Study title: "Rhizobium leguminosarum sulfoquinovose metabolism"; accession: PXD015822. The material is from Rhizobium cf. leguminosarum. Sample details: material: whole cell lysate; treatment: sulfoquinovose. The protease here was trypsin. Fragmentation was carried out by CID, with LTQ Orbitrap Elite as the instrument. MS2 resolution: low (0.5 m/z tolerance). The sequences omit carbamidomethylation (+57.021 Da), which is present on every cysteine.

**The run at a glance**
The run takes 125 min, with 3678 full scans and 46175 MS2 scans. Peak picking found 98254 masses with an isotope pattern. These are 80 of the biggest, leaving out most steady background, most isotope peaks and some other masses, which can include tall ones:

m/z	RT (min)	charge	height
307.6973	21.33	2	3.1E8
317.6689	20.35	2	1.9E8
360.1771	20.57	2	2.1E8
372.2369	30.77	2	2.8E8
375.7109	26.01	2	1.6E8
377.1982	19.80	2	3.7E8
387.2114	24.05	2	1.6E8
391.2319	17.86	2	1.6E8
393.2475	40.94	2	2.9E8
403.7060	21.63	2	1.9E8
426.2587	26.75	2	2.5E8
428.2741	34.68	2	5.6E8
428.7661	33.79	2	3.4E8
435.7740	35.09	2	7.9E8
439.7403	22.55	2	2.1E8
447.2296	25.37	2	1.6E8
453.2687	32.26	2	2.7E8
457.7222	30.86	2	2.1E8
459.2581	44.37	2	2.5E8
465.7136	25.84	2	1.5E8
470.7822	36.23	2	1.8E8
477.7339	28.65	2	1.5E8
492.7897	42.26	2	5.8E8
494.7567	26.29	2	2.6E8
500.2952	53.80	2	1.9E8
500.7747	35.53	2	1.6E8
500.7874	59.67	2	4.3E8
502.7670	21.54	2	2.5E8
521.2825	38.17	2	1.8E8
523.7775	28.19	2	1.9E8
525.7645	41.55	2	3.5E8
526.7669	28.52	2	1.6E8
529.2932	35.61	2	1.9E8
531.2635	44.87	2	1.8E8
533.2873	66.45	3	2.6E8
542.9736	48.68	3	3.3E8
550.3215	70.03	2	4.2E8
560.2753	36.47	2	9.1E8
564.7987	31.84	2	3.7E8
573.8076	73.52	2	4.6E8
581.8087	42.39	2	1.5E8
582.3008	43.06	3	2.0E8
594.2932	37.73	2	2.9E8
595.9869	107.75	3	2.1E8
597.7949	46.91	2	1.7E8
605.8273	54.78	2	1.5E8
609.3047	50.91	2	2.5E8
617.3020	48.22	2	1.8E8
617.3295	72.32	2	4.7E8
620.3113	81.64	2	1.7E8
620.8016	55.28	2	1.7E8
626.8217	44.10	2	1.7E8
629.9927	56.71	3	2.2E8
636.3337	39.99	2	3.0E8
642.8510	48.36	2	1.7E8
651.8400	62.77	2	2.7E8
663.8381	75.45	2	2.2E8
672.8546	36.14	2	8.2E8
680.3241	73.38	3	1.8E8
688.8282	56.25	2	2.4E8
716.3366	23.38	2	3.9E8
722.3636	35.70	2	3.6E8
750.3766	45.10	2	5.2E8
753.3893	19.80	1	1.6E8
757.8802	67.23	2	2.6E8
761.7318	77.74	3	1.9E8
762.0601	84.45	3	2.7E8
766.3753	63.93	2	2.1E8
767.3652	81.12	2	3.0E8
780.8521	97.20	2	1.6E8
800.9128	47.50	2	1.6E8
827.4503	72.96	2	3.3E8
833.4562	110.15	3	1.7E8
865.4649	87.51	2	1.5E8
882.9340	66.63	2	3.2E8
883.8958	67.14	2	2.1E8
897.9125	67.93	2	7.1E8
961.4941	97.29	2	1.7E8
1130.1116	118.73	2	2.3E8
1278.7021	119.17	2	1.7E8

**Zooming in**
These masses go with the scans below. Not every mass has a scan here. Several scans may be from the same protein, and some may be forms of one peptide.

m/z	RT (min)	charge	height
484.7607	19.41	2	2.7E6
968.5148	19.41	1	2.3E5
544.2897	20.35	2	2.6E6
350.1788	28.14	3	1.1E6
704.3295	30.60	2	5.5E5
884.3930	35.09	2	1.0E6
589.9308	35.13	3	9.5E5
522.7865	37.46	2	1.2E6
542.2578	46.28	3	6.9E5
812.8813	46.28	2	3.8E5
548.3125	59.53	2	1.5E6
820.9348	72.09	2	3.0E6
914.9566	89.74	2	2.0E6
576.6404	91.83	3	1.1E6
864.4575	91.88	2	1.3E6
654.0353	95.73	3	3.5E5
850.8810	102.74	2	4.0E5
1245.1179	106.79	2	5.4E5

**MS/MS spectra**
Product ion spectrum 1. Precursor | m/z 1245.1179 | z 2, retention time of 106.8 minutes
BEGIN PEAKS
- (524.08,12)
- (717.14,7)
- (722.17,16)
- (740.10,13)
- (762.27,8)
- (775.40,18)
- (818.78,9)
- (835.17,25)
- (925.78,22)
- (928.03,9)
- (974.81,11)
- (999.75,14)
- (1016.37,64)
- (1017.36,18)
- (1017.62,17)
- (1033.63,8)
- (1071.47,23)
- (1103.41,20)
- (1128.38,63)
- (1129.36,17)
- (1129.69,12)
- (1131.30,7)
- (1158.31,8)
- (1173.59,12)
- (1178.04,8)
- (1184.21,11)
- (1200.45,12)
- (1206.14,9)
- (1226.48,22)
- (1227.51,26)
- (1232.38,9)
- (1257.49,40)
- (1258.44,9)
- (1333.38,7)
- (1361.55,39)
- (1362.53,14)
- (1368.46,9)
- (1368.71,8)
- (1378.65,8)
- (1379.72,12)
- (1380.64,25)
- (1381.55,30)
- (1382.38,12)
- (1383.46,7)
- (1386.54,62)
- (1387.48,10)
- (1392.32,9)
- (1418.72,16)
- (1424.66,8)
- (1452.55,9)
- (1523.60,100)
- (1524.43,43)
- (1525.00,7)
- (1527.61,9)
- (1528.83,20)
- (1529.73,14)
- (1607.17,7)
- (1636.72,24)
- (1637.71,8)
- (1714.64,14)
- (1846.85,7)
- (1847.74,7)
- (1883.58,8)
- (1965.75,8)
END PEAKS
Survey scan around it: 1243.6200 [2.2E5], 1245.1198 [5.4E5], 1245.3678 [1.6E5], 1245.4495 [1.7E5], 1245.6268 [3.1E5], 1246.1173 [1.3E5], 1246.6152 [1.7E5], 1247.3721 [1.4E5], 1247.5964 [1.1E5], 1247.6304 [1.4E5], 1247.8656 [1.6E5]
Top hit: (-17.03)-QGLEIDTLIHEEGPAQMEINLR
Est. probability: 0.99
From: Glutamine synthetase (A4A59_20265, A0A154IJH6, Rhizobium leguminosarum)
Annotated peaks:
- 524.08: b5
- 722.17: b7-H2O
- 740.10: b7
- 762.27: y13 2+
- 775.40: y6
- 818.78: y14 2+
- 835.17: b8-H2O
- 925.78: y16 2+
- 1071.47: y9
- 1103.41: b10
- 1128.38: y10
- 1129.36: y10 13C
- 1232.38: b11
- 1257.49: y11
- 1258.44: y11 13C
- 1361.55: b12
- 1362.53: b12 13C
- 1368.46: y12-H2O
- 1386.54: y12
- 1387.48: y12 13C
- 1523.60: y13
- 1524.43: y13 13C
- 1636.72: y14
- 1637.71: y14 13C
- 1714.64: b16
- 1965.75: y17

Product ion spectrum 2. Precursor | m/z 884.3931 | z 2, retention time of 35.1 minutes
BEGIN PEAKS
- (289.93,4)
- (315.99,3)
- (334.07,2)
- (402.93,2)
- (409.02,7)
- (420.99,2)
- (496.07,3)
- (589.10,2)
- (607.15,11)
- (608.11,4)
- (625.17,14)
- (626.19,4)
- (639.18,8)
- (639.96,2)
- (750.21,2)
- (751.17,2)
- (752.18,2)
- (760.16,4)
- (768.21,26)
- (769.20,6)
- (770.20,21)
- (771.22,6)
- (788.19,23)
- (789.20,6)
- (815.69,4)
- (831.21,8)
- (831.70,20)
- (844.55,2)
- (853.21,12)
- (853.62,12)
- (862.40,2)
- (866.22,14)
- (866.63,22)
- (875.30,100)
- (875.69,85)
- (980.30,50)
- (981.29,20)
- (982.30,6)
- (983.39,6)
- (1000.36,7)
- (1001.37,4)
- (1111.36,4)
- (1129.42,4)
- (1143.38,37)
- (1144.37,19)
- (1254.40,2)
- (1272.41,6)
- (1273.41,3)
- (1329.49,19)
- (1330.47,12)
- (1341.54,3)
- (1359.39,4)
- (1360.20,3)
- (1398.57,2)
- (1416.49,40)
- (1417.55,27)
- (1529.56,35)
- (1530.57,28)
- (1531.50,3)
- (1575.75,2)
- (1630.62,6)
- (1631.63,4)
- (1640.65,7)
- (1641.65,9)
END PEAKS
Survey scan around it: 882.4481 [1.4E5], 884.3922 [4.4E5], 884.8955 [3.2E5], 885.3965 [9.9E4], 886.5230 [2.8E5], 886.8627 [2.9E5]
Top hit: HTISGEYPDETESFR
Est. probability: 0.99
From: Glutamine synthetase (A4A59_20265, A0A154IJH6, Rhizobium leguminosarum)
Annotated peaks:
- 334.07: b3-H2O
- 409.02: y3
- 420.99: b4-H2O
- 496.07: b5
- 607.15: b6-H2O
- 625.17: b6
- 626.19: b6 13C
- 639.18: y5
- 750.21: y6-H2O
- 760.16: a7
- 768.21: y6
- 769.20: y6 13C
- 770.20: b7-H2O
- 788.19: b7
- 789.20: b7 13C
- 815.69: y14 2+
- 866.22: y7-NH3
- 875.30: precursor-H2O 2+
- 980.30: y8
- 981.29: y8 13C
- 1000.36: b9
- 1001.37: b9 13C
- 1111.36: b10-H2O
- 1129.42: b10
- 1143.38: y9
- 1144.37: y9 13C
- 1254.40: y10-H2O
- 1272.41: y10
- 1273.41: y10 13C
- 1329.49: y11
- 1330.47: y11 13C
- 1341.54: b12-H2O
- 1359.39: b12
- 1360.20: b12 13C
- 1416.49: y12
- 1417.55: y12 13C
- 1529.56: y13
- 1530.57: y13 13C
- 1630.62: y14
- 1631.63: y14 13C

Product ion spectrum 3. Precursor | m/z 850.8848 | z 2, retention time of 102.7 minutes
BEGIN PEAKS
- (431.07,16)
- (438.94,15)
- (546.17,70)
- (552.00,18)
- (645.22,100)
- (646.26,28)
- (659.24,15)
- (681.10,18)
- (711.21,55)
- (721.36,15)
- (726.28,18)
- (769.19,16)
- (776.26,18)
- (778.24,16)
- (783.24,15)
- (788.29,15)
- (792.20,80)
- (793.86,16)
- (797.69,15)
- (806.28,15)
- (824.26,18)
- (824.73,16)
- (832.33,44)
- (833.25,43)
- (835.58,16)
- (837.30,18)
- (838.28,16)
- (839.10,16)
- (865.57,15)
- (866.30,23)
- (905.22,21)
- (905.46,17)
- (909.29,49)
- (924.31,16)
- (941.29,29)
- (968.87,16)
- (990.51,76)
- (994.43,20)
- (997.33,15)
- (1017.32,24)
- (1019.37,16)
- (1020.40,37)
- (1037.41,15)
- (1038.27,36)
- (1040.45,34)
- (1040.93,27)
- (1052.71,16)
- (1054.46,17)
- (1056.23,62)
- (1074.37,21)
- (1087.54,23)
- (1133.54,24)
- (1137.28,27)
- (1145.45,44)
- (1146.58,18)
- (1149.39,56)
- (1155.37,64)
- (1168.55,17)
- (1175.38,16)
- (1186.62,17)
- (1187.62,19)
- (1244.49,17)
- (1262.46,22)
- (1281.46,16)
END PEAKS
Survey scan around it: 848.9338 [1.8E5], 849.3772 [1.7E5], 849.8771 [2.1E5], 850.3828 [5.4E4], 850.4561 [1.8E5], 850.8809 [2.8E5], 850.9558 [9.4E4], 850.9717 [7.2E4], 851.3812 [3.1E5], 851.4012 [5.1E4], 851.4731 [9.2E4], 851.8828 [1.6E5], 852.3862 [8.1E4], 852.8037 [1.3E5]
Top hit: DCYLEDLFVDANAR
Est. probability: 0.99
From: GNAT family N-acetyltransferase (HLI17_07970, A0A7Y2R2X6, Rhizobium laguerreae)
Annotated peaks:
- 431.07: y4
- 438.94: b3
- 546.17: y5
- 552.00: b4
- 645.22: y6
- 646.26: y6 13C
- 681.10: b5
- 792.20: y7
- 905.22: y8
- 909.29: b7
- 1020.40: y9
- 1038.27: b8-H2O
- 1056.23: b8
- 1137.28: b9-H2O
- 1149.39: y10
- 1155.37: b9
- 1244.49: y11-H2O
- 1262.46: y11

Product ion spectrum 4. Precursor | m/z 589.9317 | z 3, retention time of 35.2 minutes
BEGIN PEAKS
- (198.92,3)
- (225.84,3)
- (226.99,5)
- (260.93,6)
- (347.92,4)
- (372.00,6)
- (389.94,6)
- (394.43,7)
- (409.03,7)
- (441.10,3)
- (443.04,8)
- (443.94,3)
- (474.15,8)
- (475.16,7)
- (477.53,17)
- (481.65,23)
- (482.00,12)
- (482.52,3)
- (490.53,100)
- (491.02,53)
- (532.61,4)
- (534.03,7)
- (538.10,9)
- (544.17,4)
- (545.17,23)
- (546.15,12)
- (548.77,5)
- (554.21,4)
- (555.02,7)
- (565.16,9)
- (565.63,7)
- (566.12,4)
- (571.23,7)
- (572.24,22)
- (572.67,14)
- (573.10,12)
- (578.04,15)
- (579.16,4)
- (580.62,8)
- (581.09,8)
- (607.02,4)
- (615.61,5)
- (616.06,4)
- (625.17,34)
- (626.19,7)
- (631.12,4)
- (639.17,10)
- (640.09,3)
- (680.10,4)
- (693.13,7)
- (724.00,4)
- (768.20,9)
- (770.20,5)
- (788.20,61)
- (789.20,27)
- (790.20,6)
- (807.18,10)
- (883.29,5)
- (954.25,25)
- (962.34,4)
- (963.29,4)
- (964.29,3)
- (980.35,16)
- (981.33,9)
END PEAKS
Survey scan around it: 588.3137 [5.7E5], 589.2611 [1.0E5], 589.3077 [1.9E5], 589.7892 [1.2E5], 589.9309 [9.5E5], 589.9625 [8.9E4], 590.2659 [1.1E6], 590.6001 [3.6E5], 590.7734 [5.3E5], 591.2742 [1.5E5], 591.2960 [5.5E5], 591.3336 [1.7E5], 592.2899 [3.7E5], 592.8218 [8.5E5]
Same neutral mass as scan 2, in a different charge state and at about the same time. Shared peaks include scan 2's b6, b7, y3, y5, y6 and y8.
Top hit: HTISGEYPDETESFR
Est. probability: 0.99
From: Glutamine synthetase (A4A59_20265, A0A154IJH6, Rhizobium leguminosarum)
Annotated peaks:
- 409.03: y3
- 443.04: b8 2+
- 481.65: y8-H2O 2+
- 490.53: y8 2+
- 538.10: y4
- 565.16: b10 2+
- 572.24: y9 2+
- 615.61: b11 2+
- 625.17: b6
- 626.19: b6 13C
- 639.17: y5
- 640.09: y5 13C
- 768.20: y6
- 770.20: b7-H2O
- 788.20: b7
- 789.20: b7 13C
- 883.29: y7
- 962.34: y8-H2O
- 980.35: y8
- 981.33: y8 13C

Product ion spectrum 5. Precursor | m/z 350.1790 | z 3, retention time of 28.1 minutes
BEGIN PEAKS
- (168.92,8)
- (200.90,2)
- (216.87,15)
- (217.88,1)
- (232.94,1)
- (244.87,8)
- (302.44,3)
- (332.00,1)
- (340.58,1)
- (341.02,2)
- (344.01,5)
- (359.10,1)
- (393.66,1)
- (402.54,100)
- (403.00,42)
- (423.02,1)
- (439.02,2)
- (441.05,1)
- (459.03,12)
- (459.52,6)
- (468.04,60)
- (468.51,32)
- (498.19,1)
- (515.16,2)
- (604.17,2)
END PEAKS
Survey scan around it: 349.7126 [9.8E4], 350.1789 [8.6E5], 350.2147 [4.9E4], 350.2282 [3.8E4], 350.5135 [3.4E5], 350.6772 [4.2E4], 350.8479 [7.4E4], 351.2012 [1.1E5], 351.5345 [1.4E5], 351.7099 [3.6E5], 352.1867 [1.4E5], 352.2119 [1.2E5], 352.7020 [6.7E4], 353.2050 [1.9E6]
Top hit: IMSLYHER
Est. probability: 0.99
From: Glutamine synthetase (A4A59_20265, A0A154IJH6, Rhizobium leguminosarum)
Annotated peaks:
- 216.87: a2
- 244.87: b2
- 302.44: y4 2+
- 344.01: precursor-H2O 3+
- 402.54: y6 2+
- 459.03: y7-H2O 2+
- 468.04: y7 2+
- 604.17: y4

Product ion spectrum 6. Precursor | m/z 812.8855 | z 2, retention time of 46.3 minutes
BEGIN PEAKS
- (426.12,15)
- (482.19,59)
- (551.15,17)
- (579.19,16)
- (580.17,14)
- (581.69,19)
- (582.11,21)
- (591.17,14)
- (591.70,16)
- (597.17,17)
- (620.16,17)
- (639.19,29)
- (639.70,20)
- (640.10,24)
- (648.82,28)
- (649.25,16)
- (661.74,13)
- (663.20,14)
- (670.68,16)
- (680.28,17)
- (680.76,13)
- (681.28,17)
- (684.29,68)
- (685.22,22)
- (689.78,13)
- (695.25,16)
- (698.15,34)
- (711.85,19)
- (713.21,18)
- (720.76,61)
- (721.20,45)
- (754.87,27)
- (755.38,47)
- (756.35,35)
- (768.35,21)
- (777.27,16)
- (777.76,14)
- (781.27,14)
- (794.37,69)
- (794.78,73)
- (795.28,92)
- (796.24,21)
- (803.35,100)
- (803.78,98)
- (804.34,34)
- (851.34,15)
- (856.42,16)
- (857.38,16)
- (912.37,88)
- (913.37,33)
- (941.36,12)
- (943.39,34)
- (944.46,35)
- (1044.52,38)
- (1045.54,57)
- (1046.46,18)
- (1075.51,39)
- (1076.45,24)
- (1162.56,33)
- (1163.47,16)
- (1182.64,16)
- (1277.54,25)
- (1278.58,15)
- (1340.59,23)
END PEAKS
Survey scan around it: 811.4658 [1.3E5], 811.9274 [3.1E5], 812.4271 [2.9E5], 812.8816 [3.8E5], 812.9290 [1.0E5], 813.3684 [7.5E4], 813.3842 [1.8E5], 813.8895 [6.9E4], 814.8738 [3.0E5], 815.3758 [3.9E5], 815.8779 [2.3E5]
Top hit: ALYDSYVESDGHIR
Est. probability: 0.99
From: GNAT family N-acetyltransferase (HLI17_07970, A0A7Y2R2X6, Rhizobium laguerreae)
Annotated peaks:
- 482.19: y4
- 597.17: y5
- 684.29: y6
- 685.22: y6 13C
- 695.25: b6-H2O
- 713.21: b6
- 720.76: y12 2+
- 794.37: b7-H2O
- 803.78: precursor-H2O 2+
- 912.37: y8
- 913.37: y8 13C
- 941.36: b8
- 1075.51: y9
- 1076.45: y9 13C
- 1162.56: y10
- 1163.47: y10 13C
- 1277.54: y11
- 1278.58: y11 13C

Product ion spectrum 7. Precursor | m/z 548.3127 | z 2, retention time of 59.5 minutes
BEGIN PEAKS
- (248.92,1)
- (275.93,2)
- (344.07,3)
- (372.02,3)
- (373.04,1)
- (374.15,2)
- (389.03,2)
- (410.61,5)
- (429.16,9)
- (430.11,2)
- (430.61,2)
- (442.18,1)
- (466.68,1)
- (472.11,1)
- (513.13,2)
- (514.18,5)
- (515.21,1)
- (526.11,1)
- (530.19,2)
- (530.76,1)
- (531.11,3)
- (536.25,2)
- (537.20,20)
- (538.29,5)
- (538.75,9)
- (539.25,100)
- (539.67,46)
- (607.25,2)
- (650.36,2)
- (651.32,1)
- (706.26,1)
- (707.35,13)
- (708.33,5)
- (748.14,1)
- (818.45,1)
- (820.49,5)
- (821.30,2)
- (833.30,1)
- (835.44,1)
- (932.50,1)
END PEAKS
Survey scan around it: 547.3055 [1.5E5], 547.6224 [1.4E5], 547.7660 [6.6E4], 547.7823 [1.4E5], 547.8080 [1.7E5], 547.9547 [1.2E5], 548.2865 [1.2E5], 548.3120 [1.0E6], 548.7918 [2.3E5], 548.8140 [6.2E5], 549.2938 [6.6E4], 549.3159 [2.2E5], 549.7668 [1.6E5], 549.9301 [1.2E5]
Top hit: QFIGLYAGVK
Est. probability: 0.99
From: Glutamine synthetase (A4A59_20265, A0A154IJH6, Rhizobium leguminosarum)
Annotated peaks:
- 372.02: b3-NH3
- 374.15: y4
- 389.03: b3
- 410.61: y8 2+
- 429.16: b4-NH3
- 430.11: b4-NH3 13C
- 537.20: y5
- 538.29: y5 13C
- 539.25: precursor-H2O 2+
- 650.36: y6
- 707.35: y7
- 708.33: y7 13C
- 820.49: y8
- 821.30: y8 13C

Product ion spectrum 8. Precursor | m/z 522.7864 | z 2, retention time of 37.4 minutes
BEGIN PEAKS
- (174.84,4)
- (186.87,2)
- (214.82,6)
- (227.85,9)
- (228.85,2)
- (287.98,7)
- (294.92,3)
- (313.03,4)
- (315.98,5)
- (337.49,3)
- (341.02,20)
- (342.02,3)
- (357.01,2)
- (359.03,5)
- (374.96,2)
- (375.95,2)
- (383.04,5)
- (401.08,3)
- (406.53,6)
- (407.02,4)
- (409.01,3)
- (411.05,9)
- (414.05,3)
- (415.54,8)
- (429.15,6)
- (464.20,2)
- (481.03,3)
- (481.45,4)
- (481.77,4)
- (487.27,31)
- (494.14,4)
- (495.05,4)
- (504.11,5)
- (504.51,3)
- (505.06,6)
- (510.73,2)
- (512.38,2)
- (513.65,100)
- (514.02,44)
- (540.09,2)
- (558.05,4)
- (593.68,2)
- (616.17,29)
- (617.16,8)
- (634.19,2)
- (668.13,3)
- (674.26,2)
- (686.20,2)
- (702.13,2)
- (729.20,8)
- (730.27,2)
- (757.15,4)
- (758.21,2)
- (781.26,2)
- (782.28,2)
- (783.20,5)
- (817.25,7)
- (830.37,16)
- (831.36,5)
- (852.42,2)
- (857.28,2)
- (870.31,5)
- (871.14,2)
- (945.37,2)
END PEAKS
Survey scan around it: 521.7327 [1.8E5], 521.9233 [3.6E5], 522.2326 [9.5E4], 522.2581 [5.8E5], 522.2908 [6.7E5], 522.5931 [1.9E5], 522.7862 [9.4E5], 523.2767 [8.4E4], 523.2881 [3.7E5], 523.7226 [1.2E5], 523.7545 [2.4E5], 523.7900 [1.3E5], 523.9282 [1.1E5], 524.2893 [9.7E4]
Top hit: VDTIEQAIR
Est. probability: 0.99
From: Putative kinase (GGI64_000238, A0A7Z0DTW6, Rhizobium leguminosarum)
Annotated peaks:
- 174.84: y1
- 186.87: a2
- 214.82: b2
- 315.98: b3
- 341.02: y3-H2O
- 359.03: y3
- 411.05: b4-H2O
- 429.15: b4
- 487.27: y4
- 513.65: precursor-H2O 2+
- 540.09: b5-H2O
- 558.05: b5
- 616.17: y5
- 617.16: y5 13C
- 668.13: b6-H2O
- 686.20: b6
- 757.15: b7
- 758.21: b7 13C
- 830.37: y7
- 831.36: y7 13C
- 852.42: b8-H2O
- 870.31: b8
- 871.14: b8 13C
- 945.37: y8

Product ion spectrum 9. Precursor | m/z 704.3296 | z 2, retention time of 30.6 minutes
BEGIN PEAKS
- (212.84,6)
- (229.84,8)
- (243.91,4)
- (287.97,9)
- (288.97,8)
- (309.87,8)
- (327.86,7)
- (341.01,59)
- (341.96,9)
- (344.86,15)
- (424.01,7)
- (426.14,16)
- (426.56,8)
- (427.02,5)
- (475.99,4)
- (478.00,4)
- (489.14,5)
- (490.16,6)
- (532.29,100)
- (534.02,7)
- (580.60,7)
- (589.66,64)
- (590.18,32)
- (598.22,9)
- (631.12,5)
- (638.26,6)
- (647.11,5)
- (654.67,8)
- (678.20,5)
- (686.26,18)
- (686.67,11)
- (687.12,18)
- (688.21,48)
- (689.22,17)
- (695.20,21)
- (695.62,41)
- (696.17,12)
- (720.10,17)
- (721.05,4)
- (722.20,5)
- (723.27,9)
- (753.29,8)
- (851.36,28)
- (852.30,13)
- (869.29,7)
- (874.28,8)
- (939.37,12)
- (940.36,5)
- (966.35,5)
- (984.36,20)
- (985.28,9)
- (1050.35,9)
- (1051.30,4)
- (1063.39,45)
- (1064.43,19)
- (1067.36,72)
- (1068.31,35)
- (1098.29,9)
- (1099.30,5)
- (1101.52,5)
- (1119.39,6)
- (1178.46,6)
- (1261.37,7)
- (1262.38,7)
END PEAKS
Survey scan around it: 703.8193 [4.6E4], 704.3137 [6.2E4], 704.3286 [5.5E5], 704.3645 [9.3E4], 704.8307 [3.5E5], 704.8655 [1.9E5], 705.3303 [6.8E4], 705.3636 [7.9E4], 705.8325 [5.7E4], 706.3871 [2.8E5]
Top hit: NDDPDYPLHPPK
Est. probability: 0.99
From: Glutamine synthetase (A4A59_20265, A0A154IJH6, Rhizobium leguminosarum)
Annotated peaks:
- 212.84: b2-NH3
- 229.84: b2
- 243.91: y2
- 327.86: b3-NH3
- 341.01: y3
- 344.86: b3 or y6 2+
- 424.01: b4-H2O
- 426.14: y7 2+
- 478.00: y4
- 532.29: y9 2+
- 589.66: y10 2+
- 647.11: y11 2+
- 688.21: y6
- 689.22: y6 13C
- 695.62: precursor-H2O 2+
- 720.10: b6
- 721.05: b6 13C
- 851.36: y7
- 852.30: y7 13C
- 966.35: y8
- 1050.35: b9-NH3
- 1051.30: b9-NH3 13C
- 1063.39: y9
- 1064.43: y9 13C
- 1067.36: b9
- 1068.31: b9 13C
- 1178.46: y10
- 1261.37: b11
- 1262.38: b11 13C

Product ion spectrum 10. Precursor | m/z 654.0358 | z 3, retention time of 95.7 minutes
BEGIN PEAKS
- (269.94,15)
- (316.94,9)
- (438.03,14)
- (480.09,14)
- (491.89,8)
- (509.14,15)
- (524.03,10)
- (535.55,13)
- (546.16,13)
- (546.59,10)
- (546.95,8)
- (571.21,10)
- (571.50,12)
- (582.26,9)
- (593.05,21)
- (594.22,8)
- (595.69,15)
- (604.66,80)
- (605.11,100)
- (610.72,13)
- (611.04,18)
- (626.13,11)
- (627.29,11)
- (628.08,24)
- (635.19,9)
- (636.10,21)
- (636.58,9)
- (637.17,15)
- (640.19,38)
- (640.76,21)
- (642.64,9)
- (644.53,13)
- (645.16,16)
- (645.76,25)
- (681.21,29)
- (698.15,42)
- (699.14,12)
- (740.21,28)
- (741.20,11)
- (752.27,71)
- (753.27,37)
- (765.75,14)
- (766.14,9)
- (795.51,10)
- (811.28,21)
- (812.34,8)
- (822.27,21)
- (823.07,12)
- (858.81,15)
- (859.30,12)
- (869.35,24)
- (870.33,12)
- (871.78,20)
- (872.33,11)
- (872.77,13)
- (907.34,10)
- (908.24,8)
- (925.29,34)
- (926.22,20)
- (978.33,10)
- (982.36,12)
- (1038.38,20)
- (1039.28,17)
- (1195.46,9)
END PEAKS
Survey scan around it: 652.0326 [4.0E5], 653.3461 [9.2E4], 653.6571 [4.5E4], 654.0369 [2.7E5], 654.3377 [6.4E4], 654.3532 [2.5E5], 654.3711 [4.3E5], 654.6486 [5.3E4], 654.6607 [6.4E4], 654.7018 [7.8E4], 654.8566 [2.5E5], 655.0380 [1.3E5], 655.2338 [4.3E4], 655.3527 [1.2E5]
Top hit: GWKPIVAPEIEFYLVAK
Est. probability: 0.99
From: Glutamine synthetase (A4A59_20265, A0A154IJH6, Rhizobium leguminosarum)
Annotated peaks:
- 316.94: y3
- 491.89: y8 2+
- 546.16: b10 2+
- 582.26: b5
- 605.11: y10 2+
- 610.72: b11 2+
- 635.19: y16 3+
- 640.19: y11 2+
- 681.21: b6
- 740.21: y6
- 741.20: y6 13C
- 752.27: b7
- 753.27: b7 13C
- 765.75: b13 2+
- 822.27: b14 2+
- 858.81: y15 2+
- 869.35: y7
- 870.33: y7 13C
- 871.78: b15 2+
- 907.34: b16 2+
- 978.33: b9
- 982.36: y8

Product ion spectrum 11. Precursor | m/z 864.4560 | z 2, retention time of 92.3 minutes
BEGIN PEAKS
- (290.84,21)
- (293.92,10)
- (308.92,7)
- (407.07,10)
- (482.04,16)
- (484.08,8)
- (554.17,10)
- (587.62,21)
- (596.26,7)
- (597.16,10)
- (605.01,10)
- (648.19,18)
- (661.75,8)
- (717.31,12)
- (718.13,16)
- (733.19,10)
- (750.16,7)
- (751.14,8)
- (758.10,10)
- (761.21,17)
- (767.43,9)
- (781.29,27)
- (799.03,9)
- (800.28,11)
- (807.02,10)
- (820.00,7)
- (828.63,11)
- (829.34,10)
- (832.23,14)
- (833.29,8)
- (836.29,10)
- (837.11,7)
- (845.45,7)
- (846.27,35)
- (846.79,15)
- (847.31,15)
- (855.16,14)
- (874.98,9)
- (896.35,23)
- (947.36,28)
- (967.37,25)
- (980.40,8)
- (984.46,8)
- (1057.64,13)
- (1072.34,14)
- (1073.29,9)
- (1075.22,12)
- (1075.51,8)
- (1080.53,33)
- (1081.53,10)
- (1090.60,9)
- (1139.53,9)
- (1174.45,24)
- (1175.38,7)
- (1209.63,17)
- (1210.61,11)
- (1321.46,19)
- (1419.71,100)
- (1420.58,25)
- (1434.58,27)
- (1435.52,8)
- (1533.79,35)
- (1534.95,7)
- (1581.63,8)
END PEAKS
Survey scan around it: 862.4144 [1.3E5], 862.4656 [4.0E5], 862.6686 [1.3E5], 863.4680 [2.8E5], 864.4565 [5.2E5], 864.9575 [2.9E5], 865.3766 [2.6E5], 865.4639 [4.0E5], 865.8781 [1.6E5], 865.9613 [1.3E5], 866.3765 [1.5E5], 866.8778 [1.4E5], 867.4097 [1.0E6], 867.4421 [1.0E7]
Top hit: HGNPIELADQVFLFK
Est. probability: 0.99
From: Glutamine synthetase (A4A59_20265, A0A154IJH6, Rhizobium leguminosarum)
Annotated peaks:
- 293.92: y2
- 308.92: b3
- 407.07: y3
- 484.08: y8 2+
- 554.17: y4
- 587.62: b11 2+
- 596.26: y10-H2O 2+
- 648.19: b6
- 661.75: y11 2+
- 761.21: b7
- 767.43: y13 2+
- 781.29: y6
- 832.23: b8
- 833.29: b8 13C
- 855.16: precursor-H2O 2+
- 896.35: y7
- 947.36: b9
- 967.37: y8
- 1075.51: b10
- 1080.53: y9
- 1081.53: y9 13C
- 1174.45: b11
- 1175.38: b11 13C
- 1209.63: y10
- 1210.61: y10 13C
- 1321.46: b12
- 1419.71: y12
- 1420.58: y12 13C
- 1434.58: b13
- 1435.52: b13 13C
- 1533.79: y13
- 1534.95: y13 13C
- 1581.63: b14

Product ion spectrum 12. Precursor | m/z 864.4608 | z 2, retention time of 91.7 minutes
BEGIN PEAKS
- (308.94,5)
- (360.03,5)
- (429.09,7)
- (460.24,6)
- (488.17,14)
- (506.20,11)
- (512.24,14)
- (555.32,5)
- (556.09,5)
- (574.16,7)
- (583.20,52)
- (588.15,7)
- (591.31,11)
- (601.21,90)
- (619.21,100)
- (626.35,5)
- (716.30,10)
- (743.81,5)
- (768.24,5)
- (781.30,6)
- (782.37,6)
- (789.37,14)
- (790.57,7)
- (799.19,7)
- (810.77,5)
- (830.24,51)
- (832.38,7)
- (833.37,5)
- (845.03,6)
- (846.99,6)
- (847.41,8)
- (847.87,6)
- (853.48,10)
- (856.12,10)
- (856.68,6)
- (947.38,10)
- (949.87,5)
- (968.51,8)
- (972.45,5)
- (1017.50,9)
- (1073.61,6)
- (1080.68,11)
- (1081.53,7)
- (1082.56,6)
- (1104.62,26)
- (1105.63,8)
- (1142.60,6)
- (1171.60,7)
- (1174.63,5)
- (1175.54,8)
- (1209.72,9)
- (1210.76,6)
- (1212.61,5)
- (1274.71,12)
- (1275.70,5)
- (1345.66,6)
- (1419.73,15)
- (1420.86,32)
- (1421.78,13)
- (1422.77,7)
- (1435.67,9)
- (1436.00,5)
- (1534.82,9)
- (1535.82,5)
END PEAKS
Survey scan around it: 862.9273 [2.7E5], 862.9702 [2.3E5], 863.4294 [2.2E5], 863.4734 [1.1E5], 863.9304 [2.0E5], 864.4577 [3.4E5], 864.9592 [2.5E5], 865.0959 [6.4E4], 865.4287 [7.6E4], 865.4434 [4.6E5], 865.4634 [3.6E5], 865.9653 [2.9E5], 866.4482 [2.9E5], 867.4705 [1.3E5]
Same precursor as scan 11. Shared peaks include scan 11's b3, b8, b9, b11, y6, y9, y10 and y12.
Top hit: HGNPIELADQVFLFK
Est. probability: 0.90
From: Glutamine synthetase (A4A59_20265, A0A154IJH6, Rhizobium leguminosarum)
Annotated peaks:
- 308.94: b3
- 781.30: y6
- 832.38: b8
- 947.38: b9
- 1080.68: y9
- 1081.53: y9 13C
- 1174.63: b11
- 1209.72: y10
- 1210.76: y10 13C
- 1419.73: y12

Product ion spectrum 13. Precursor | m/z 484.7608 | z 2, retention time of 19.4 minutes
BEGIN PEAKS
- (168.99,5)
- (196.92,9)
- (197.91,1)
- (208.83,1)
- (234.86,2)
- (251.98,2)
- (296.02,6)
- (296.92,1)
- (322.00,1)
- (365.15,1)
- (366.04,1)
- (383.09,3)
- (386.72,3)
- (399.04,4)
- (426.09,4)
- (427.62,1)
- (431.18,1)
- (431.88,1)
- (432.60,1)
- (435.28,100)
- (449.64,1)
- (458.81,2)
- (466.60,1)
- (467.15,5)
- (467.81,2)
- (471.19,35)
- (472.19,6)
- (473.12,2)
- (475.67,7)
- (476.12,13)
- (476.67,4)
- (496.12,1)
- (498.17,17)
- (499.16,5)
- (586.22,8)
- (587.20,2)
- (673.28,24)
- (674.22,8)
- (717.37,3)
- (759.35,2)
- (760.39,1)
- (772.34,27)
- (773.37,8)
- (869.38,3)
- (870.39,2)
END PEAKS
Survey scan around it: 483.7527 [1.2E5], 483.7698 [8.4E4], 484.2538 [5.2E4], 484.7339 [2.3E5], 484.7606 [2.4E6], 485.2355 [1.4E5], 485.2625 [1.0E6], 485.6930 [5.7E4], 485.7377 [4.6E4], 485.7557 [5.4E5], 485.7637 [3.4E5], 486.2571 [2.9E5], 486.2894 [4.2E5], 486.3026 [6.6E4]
Top hit: VPVSDPQAR
Est. probability: 0.99
From: Glutamine synthetase (A4A59_20265, A0A154IJH6, Rhizobium leguminosarum)
Annotated peaks:
- 168.99: a2
- 196.92: b2
- 296.02: b3
- 383.09: b4
- 386.72: y7 2+
- 435.28: y8 2+
- 471.19: y4
- 472.19: y4 13C
- 475.67: precursor-H2O 2+
- 498.17: b5
- 499.16: b5 13C
- 586.22: y5
- 587.20: y5 13C
- 673.28: y6
- 674.22: y6 13C
- 772.34: y7
- 773.37: y7 13C
- 869.38: y8
- 870.39: y8 13C

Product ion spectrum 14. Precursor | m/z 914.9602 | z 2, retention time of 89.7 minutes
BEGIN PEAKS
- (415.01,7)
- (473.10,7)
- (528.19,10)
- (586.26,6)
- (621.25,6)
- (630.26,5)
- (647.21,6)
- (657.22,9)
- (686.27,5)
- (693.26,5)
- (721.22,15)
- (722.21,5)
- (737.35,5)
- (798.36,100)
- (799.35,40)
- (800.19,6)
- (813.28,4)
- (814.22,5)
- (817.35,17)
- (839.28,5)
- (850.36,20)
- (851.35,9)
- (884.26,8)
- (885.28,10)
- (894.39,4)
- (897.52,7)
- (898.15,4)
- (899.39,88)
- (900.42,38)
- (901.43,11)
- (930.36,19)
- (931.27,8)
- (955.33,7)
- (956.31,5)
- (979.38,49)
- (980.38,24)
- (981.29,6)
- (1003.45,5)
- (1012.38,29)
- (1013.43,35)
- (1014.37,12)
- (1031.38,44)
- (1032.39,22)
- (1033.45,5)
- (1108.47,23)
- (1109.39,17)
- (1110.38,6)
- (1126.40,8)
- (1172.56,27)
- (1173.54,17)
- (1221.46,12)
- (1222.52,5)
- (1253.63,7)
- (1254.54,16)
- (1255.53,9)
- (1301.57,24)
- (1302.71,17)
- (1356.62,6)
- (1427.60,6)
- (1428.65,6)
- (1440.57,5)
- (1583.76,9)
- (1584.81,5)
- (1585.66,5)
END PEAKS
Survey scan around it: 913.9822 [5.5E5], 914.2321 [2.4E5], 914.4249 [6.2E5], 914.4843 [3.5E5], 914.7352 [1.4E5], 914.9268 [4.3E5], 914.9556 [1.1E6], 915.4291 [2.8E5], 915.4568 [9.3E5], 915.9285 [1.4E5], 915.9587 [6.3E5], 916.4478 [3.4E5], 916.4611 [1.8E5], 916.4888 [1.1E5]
Top hit: GIEDIECITPDLAGVAR
Est. probability: 0.99
From: Glutamine synthetase (A4A59_20265, A0A154IJH6, Rhizobium leguminosarum)
Annotated peaks:
- 415.01: b4
- 473.10: y5
- 528.19: b5
- 586.26: y6
- 657.22: b6
- 798.36: y8
- 799.35: y8 13C
- 817.35: b7
- 899.39: y9
- 900.42: y9 13C
- 930.36: b8
- 931.27: b8 13C
- 1003.45: a9
- 1012.38: y10
- 1013.43: b9-H2O
- 1014.37: b9-H2O 13C
- 1031.38: b9
- 1032.39: b9 13C
- 1172.56: y11
- 1173.54: y11 13C
- 1301.57: y12
- 1302.71: y12 13C
- 1356.62: b12
- 1427.60: b13
- 1583.76: b15
- 1584.81: b15 13C

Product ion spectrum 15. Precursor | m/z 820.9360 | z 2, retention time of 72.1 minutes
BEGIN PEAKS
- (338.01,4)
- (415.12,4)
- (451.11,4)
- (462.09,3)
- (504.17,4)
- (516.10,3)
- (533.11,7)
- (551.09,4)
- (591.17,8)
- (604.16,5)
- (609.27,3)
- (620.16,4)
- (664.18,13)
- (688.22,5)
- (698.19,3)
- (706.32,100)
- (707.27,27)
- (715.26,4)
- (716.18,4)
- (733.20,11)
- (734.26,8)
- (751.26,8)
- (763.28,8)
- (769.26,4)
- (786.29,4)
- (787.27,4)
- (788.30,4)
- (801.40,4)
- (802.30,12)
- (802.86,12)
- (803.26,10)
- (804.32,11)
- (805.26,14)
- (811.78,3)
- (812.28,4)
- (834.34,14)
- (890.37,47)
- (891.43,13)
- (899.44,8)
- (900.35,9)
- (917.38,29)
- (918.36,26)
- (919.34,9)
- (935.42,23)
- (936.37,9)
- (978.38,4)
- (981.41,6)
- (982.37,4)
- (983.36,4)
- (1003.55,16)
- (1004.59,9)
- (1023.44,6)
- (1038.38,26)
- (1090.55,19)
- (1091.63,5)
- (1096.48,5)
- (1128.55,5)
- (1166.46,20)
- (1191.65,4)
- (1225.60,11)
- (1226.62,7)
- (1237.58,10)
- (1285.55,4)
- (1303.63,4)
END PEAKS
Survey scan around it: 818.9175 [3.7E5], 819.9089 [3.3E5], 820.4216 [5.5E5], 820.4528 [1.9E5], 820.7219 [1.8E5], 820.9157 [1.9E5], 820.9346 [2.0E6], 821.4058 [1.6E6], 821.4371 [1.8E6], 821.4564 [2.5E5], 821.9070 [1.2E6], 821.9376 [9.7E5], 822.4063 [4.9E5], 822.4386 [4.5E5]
Top hit: FTSNTSLALPSAIYR
Est. probability: 0.99
From: Glutamine synthetase (A4A59_20265, A0A154IJH6, Rhizobium leguminosarum)
Annotated peaks:
- 338.01: y2
- 451.11: y3
- 504.17: y4-H2O
- 533.11: b5-H2O
- 551.09: b5
- 591.17: y5-H2O
- 609.27: y5
- 620.16: b6-H2O
- 706.32: y6
- 707.27: y6 13C
- 733.20: b7-H2O
- 751.26: b7
- 801.40: y7-H2O
- 802.30: y7-NH3
- 804.32: b8-H2O
- 805.26: b8-NH3
- 890.37: y8
- 891.43: y8 13C
- 917.38: b9-H2O
- 935.42: b9
- 936.37: b9 13C
- 1003.55: y9
- 1004.59: y9 13C
- 1090.55: y10
- 1091.63: y10 13C
- 1191.65: y11
- 1285.55: b13-H2O
- 1303.63: b13

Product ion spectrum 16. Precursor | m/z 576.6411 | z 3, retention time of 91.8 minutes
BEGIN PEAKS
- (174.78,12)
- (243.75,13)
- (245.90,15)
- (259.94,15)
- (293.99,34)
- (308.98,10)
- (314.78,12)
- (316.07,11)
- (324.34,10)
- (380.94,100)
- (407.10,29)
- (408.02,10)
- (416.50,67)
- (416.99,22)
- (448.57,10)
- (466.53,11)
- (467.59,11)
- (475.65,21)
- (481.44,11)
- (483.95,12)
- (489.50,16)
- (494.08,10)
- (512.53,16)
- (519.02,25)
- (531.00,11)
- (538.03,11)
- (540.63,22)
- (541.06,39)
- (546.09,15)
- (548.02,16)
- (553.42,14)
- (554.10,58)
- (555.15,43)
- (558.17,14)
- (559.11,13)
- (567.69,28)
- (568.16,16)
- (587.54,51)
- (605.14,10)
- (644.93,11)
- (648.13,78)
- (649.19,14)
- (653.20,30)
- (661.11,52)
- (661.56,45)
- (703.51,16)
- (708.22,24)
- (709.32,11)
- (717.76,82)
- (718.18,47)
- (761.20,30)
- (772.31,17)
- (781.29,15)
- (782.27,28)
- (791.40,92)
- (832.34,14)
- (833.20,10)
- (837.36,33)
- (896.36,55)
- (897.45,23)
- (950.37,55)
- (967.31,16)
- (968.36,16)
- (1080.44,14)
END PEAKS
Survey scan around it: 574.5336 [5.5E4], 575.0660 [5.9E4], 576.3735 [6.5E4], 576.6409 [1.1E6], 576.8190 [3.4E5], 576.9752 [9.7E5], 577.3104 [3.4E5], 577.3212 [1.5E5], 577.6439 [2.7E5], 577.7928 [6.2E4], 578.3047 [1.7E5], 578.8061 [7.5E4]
Same neutral mass as scan 11, at another charge and at about the same time. Shared peaks include that scan's y2, y3, y4, y6, y7, y8, y8 2+ and y9.
Top hit: HGNPIELADQVFLFK
Est. probability: 0.99
From: Glutamine synthetase (A4A59_20265, A0A154IJH6, Rhizobium leguminosarum)
Annotated peaks:
- 259.94: b5 2+
- 293.99: y2
- 308.98: b3
- 380.94: b7 2+
- 407.10: y3
- 408.02: y3 13C
- 416.50: b8 2+
- 448.57: y7 2+
- 483.95: y8 2+
- 519.02: b5
- 538.03: b10 2+
- 541.06: y9 2+
- 554.10: y4
- 587.54: b11 2+
- 605.14: y10 2+
- 648.13: b6
- 649.19: b6 13C
- 653.20: y5
- 661.11: b12 2+
- 717.76: b13 2+
- 761.20: b7
- 781.29: y6
- 782.27: b14-H2O 2+
- 791.40: b14 2+
- 832.34: b8
- 896.36: y7
- 897.45: y7 13C
- 967.31: y8
- 1080.44: y9

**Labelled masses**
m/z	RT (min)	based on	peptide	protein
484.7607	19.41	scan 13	VPVSDPQAR	Glutamine synthetase (A0A154IJH6)
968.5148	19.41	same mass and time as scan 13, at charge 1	VPVSDPQAR	Glutamine synthetase (A0A154IJH6)
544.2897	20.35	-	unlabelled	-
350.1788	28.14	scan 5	IMSLYHER	Glutamine synthetase (A0A154IJH6)
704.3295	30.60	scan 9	NDDPDYPLHPPK	Glutamine synthetase (A0A154IJH6)
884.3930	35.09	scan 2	HTISGEYPDETESFR	Glutamine synthetase (A0A154IJH6)
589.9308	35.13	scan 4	HTISGEYPDETESFR	Glutamine synthetase (A0A154IJH6)
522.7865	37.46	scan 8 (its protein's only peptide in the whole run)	VDTIEQAIR	Putative kinase (A0A7Z0DTW6) (rests on one peptide)
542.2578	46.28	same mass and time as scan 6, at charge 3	ALYDSYVESDGHIR	GNAT family N-acetyltransferase (A0A7Y2R2X6)
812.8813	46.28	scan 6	ALYDSYVESDGHIR	GNAT family N-acetyltransferase (A0A7Y2R2X6)
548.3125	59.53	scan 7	QFIGLYAGVK	Glutamine synthetase (A0A154IJH6)
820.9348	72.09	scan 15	FTSNTSLALPSAIYR	Glutamine synthetase (A0A154IJH6)
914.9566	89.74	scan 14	GIEDIECITPDLAGVAR	Glutamine synthetase (A0A154IJH6)
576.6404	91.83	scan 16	HGNPIELADQVFLFK	Glutamine synthetase (A0A154IJH6)
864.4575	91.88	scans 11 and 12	HGNPIELADQVFLFK	Glutamine synthetase (A0A154IJH6)
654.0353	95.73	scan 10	GWKPIVAPEIEFYLVAK	Glutamine synthetase (A0A154IJH6)
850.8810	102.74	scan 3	DCYLEDLFVDANAR	GNAT family N-acetyltransferase (A0A7Y2R2X6)
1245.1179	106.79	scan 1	(-17.03)-QGLEIDTLIHEEGPAQMEINLR	Glutamine synthetase (A0A154IJH6)

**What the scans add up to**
- Scans 1, 2, 4, 5, 7, 9, 10, 11, 12, 13, 14, 15 and 16: 10 peptides of Glutamine synthetase (A4A59_20265, A0A154IJH6, Rhizobium leguminosarum). These scans cover residues 44-60, 69-98, 151-187, 222-258, 365-373 and 446-455 of its 478 residues.
- Scans 3 and 6: 2 peptides of GNAT family N-acetyltransferase (HLI17_07970, A0A7Y2R2X6, Rhizobium laguerreae). These scans cover residues 79-92 and 129-142 of its 149 residues.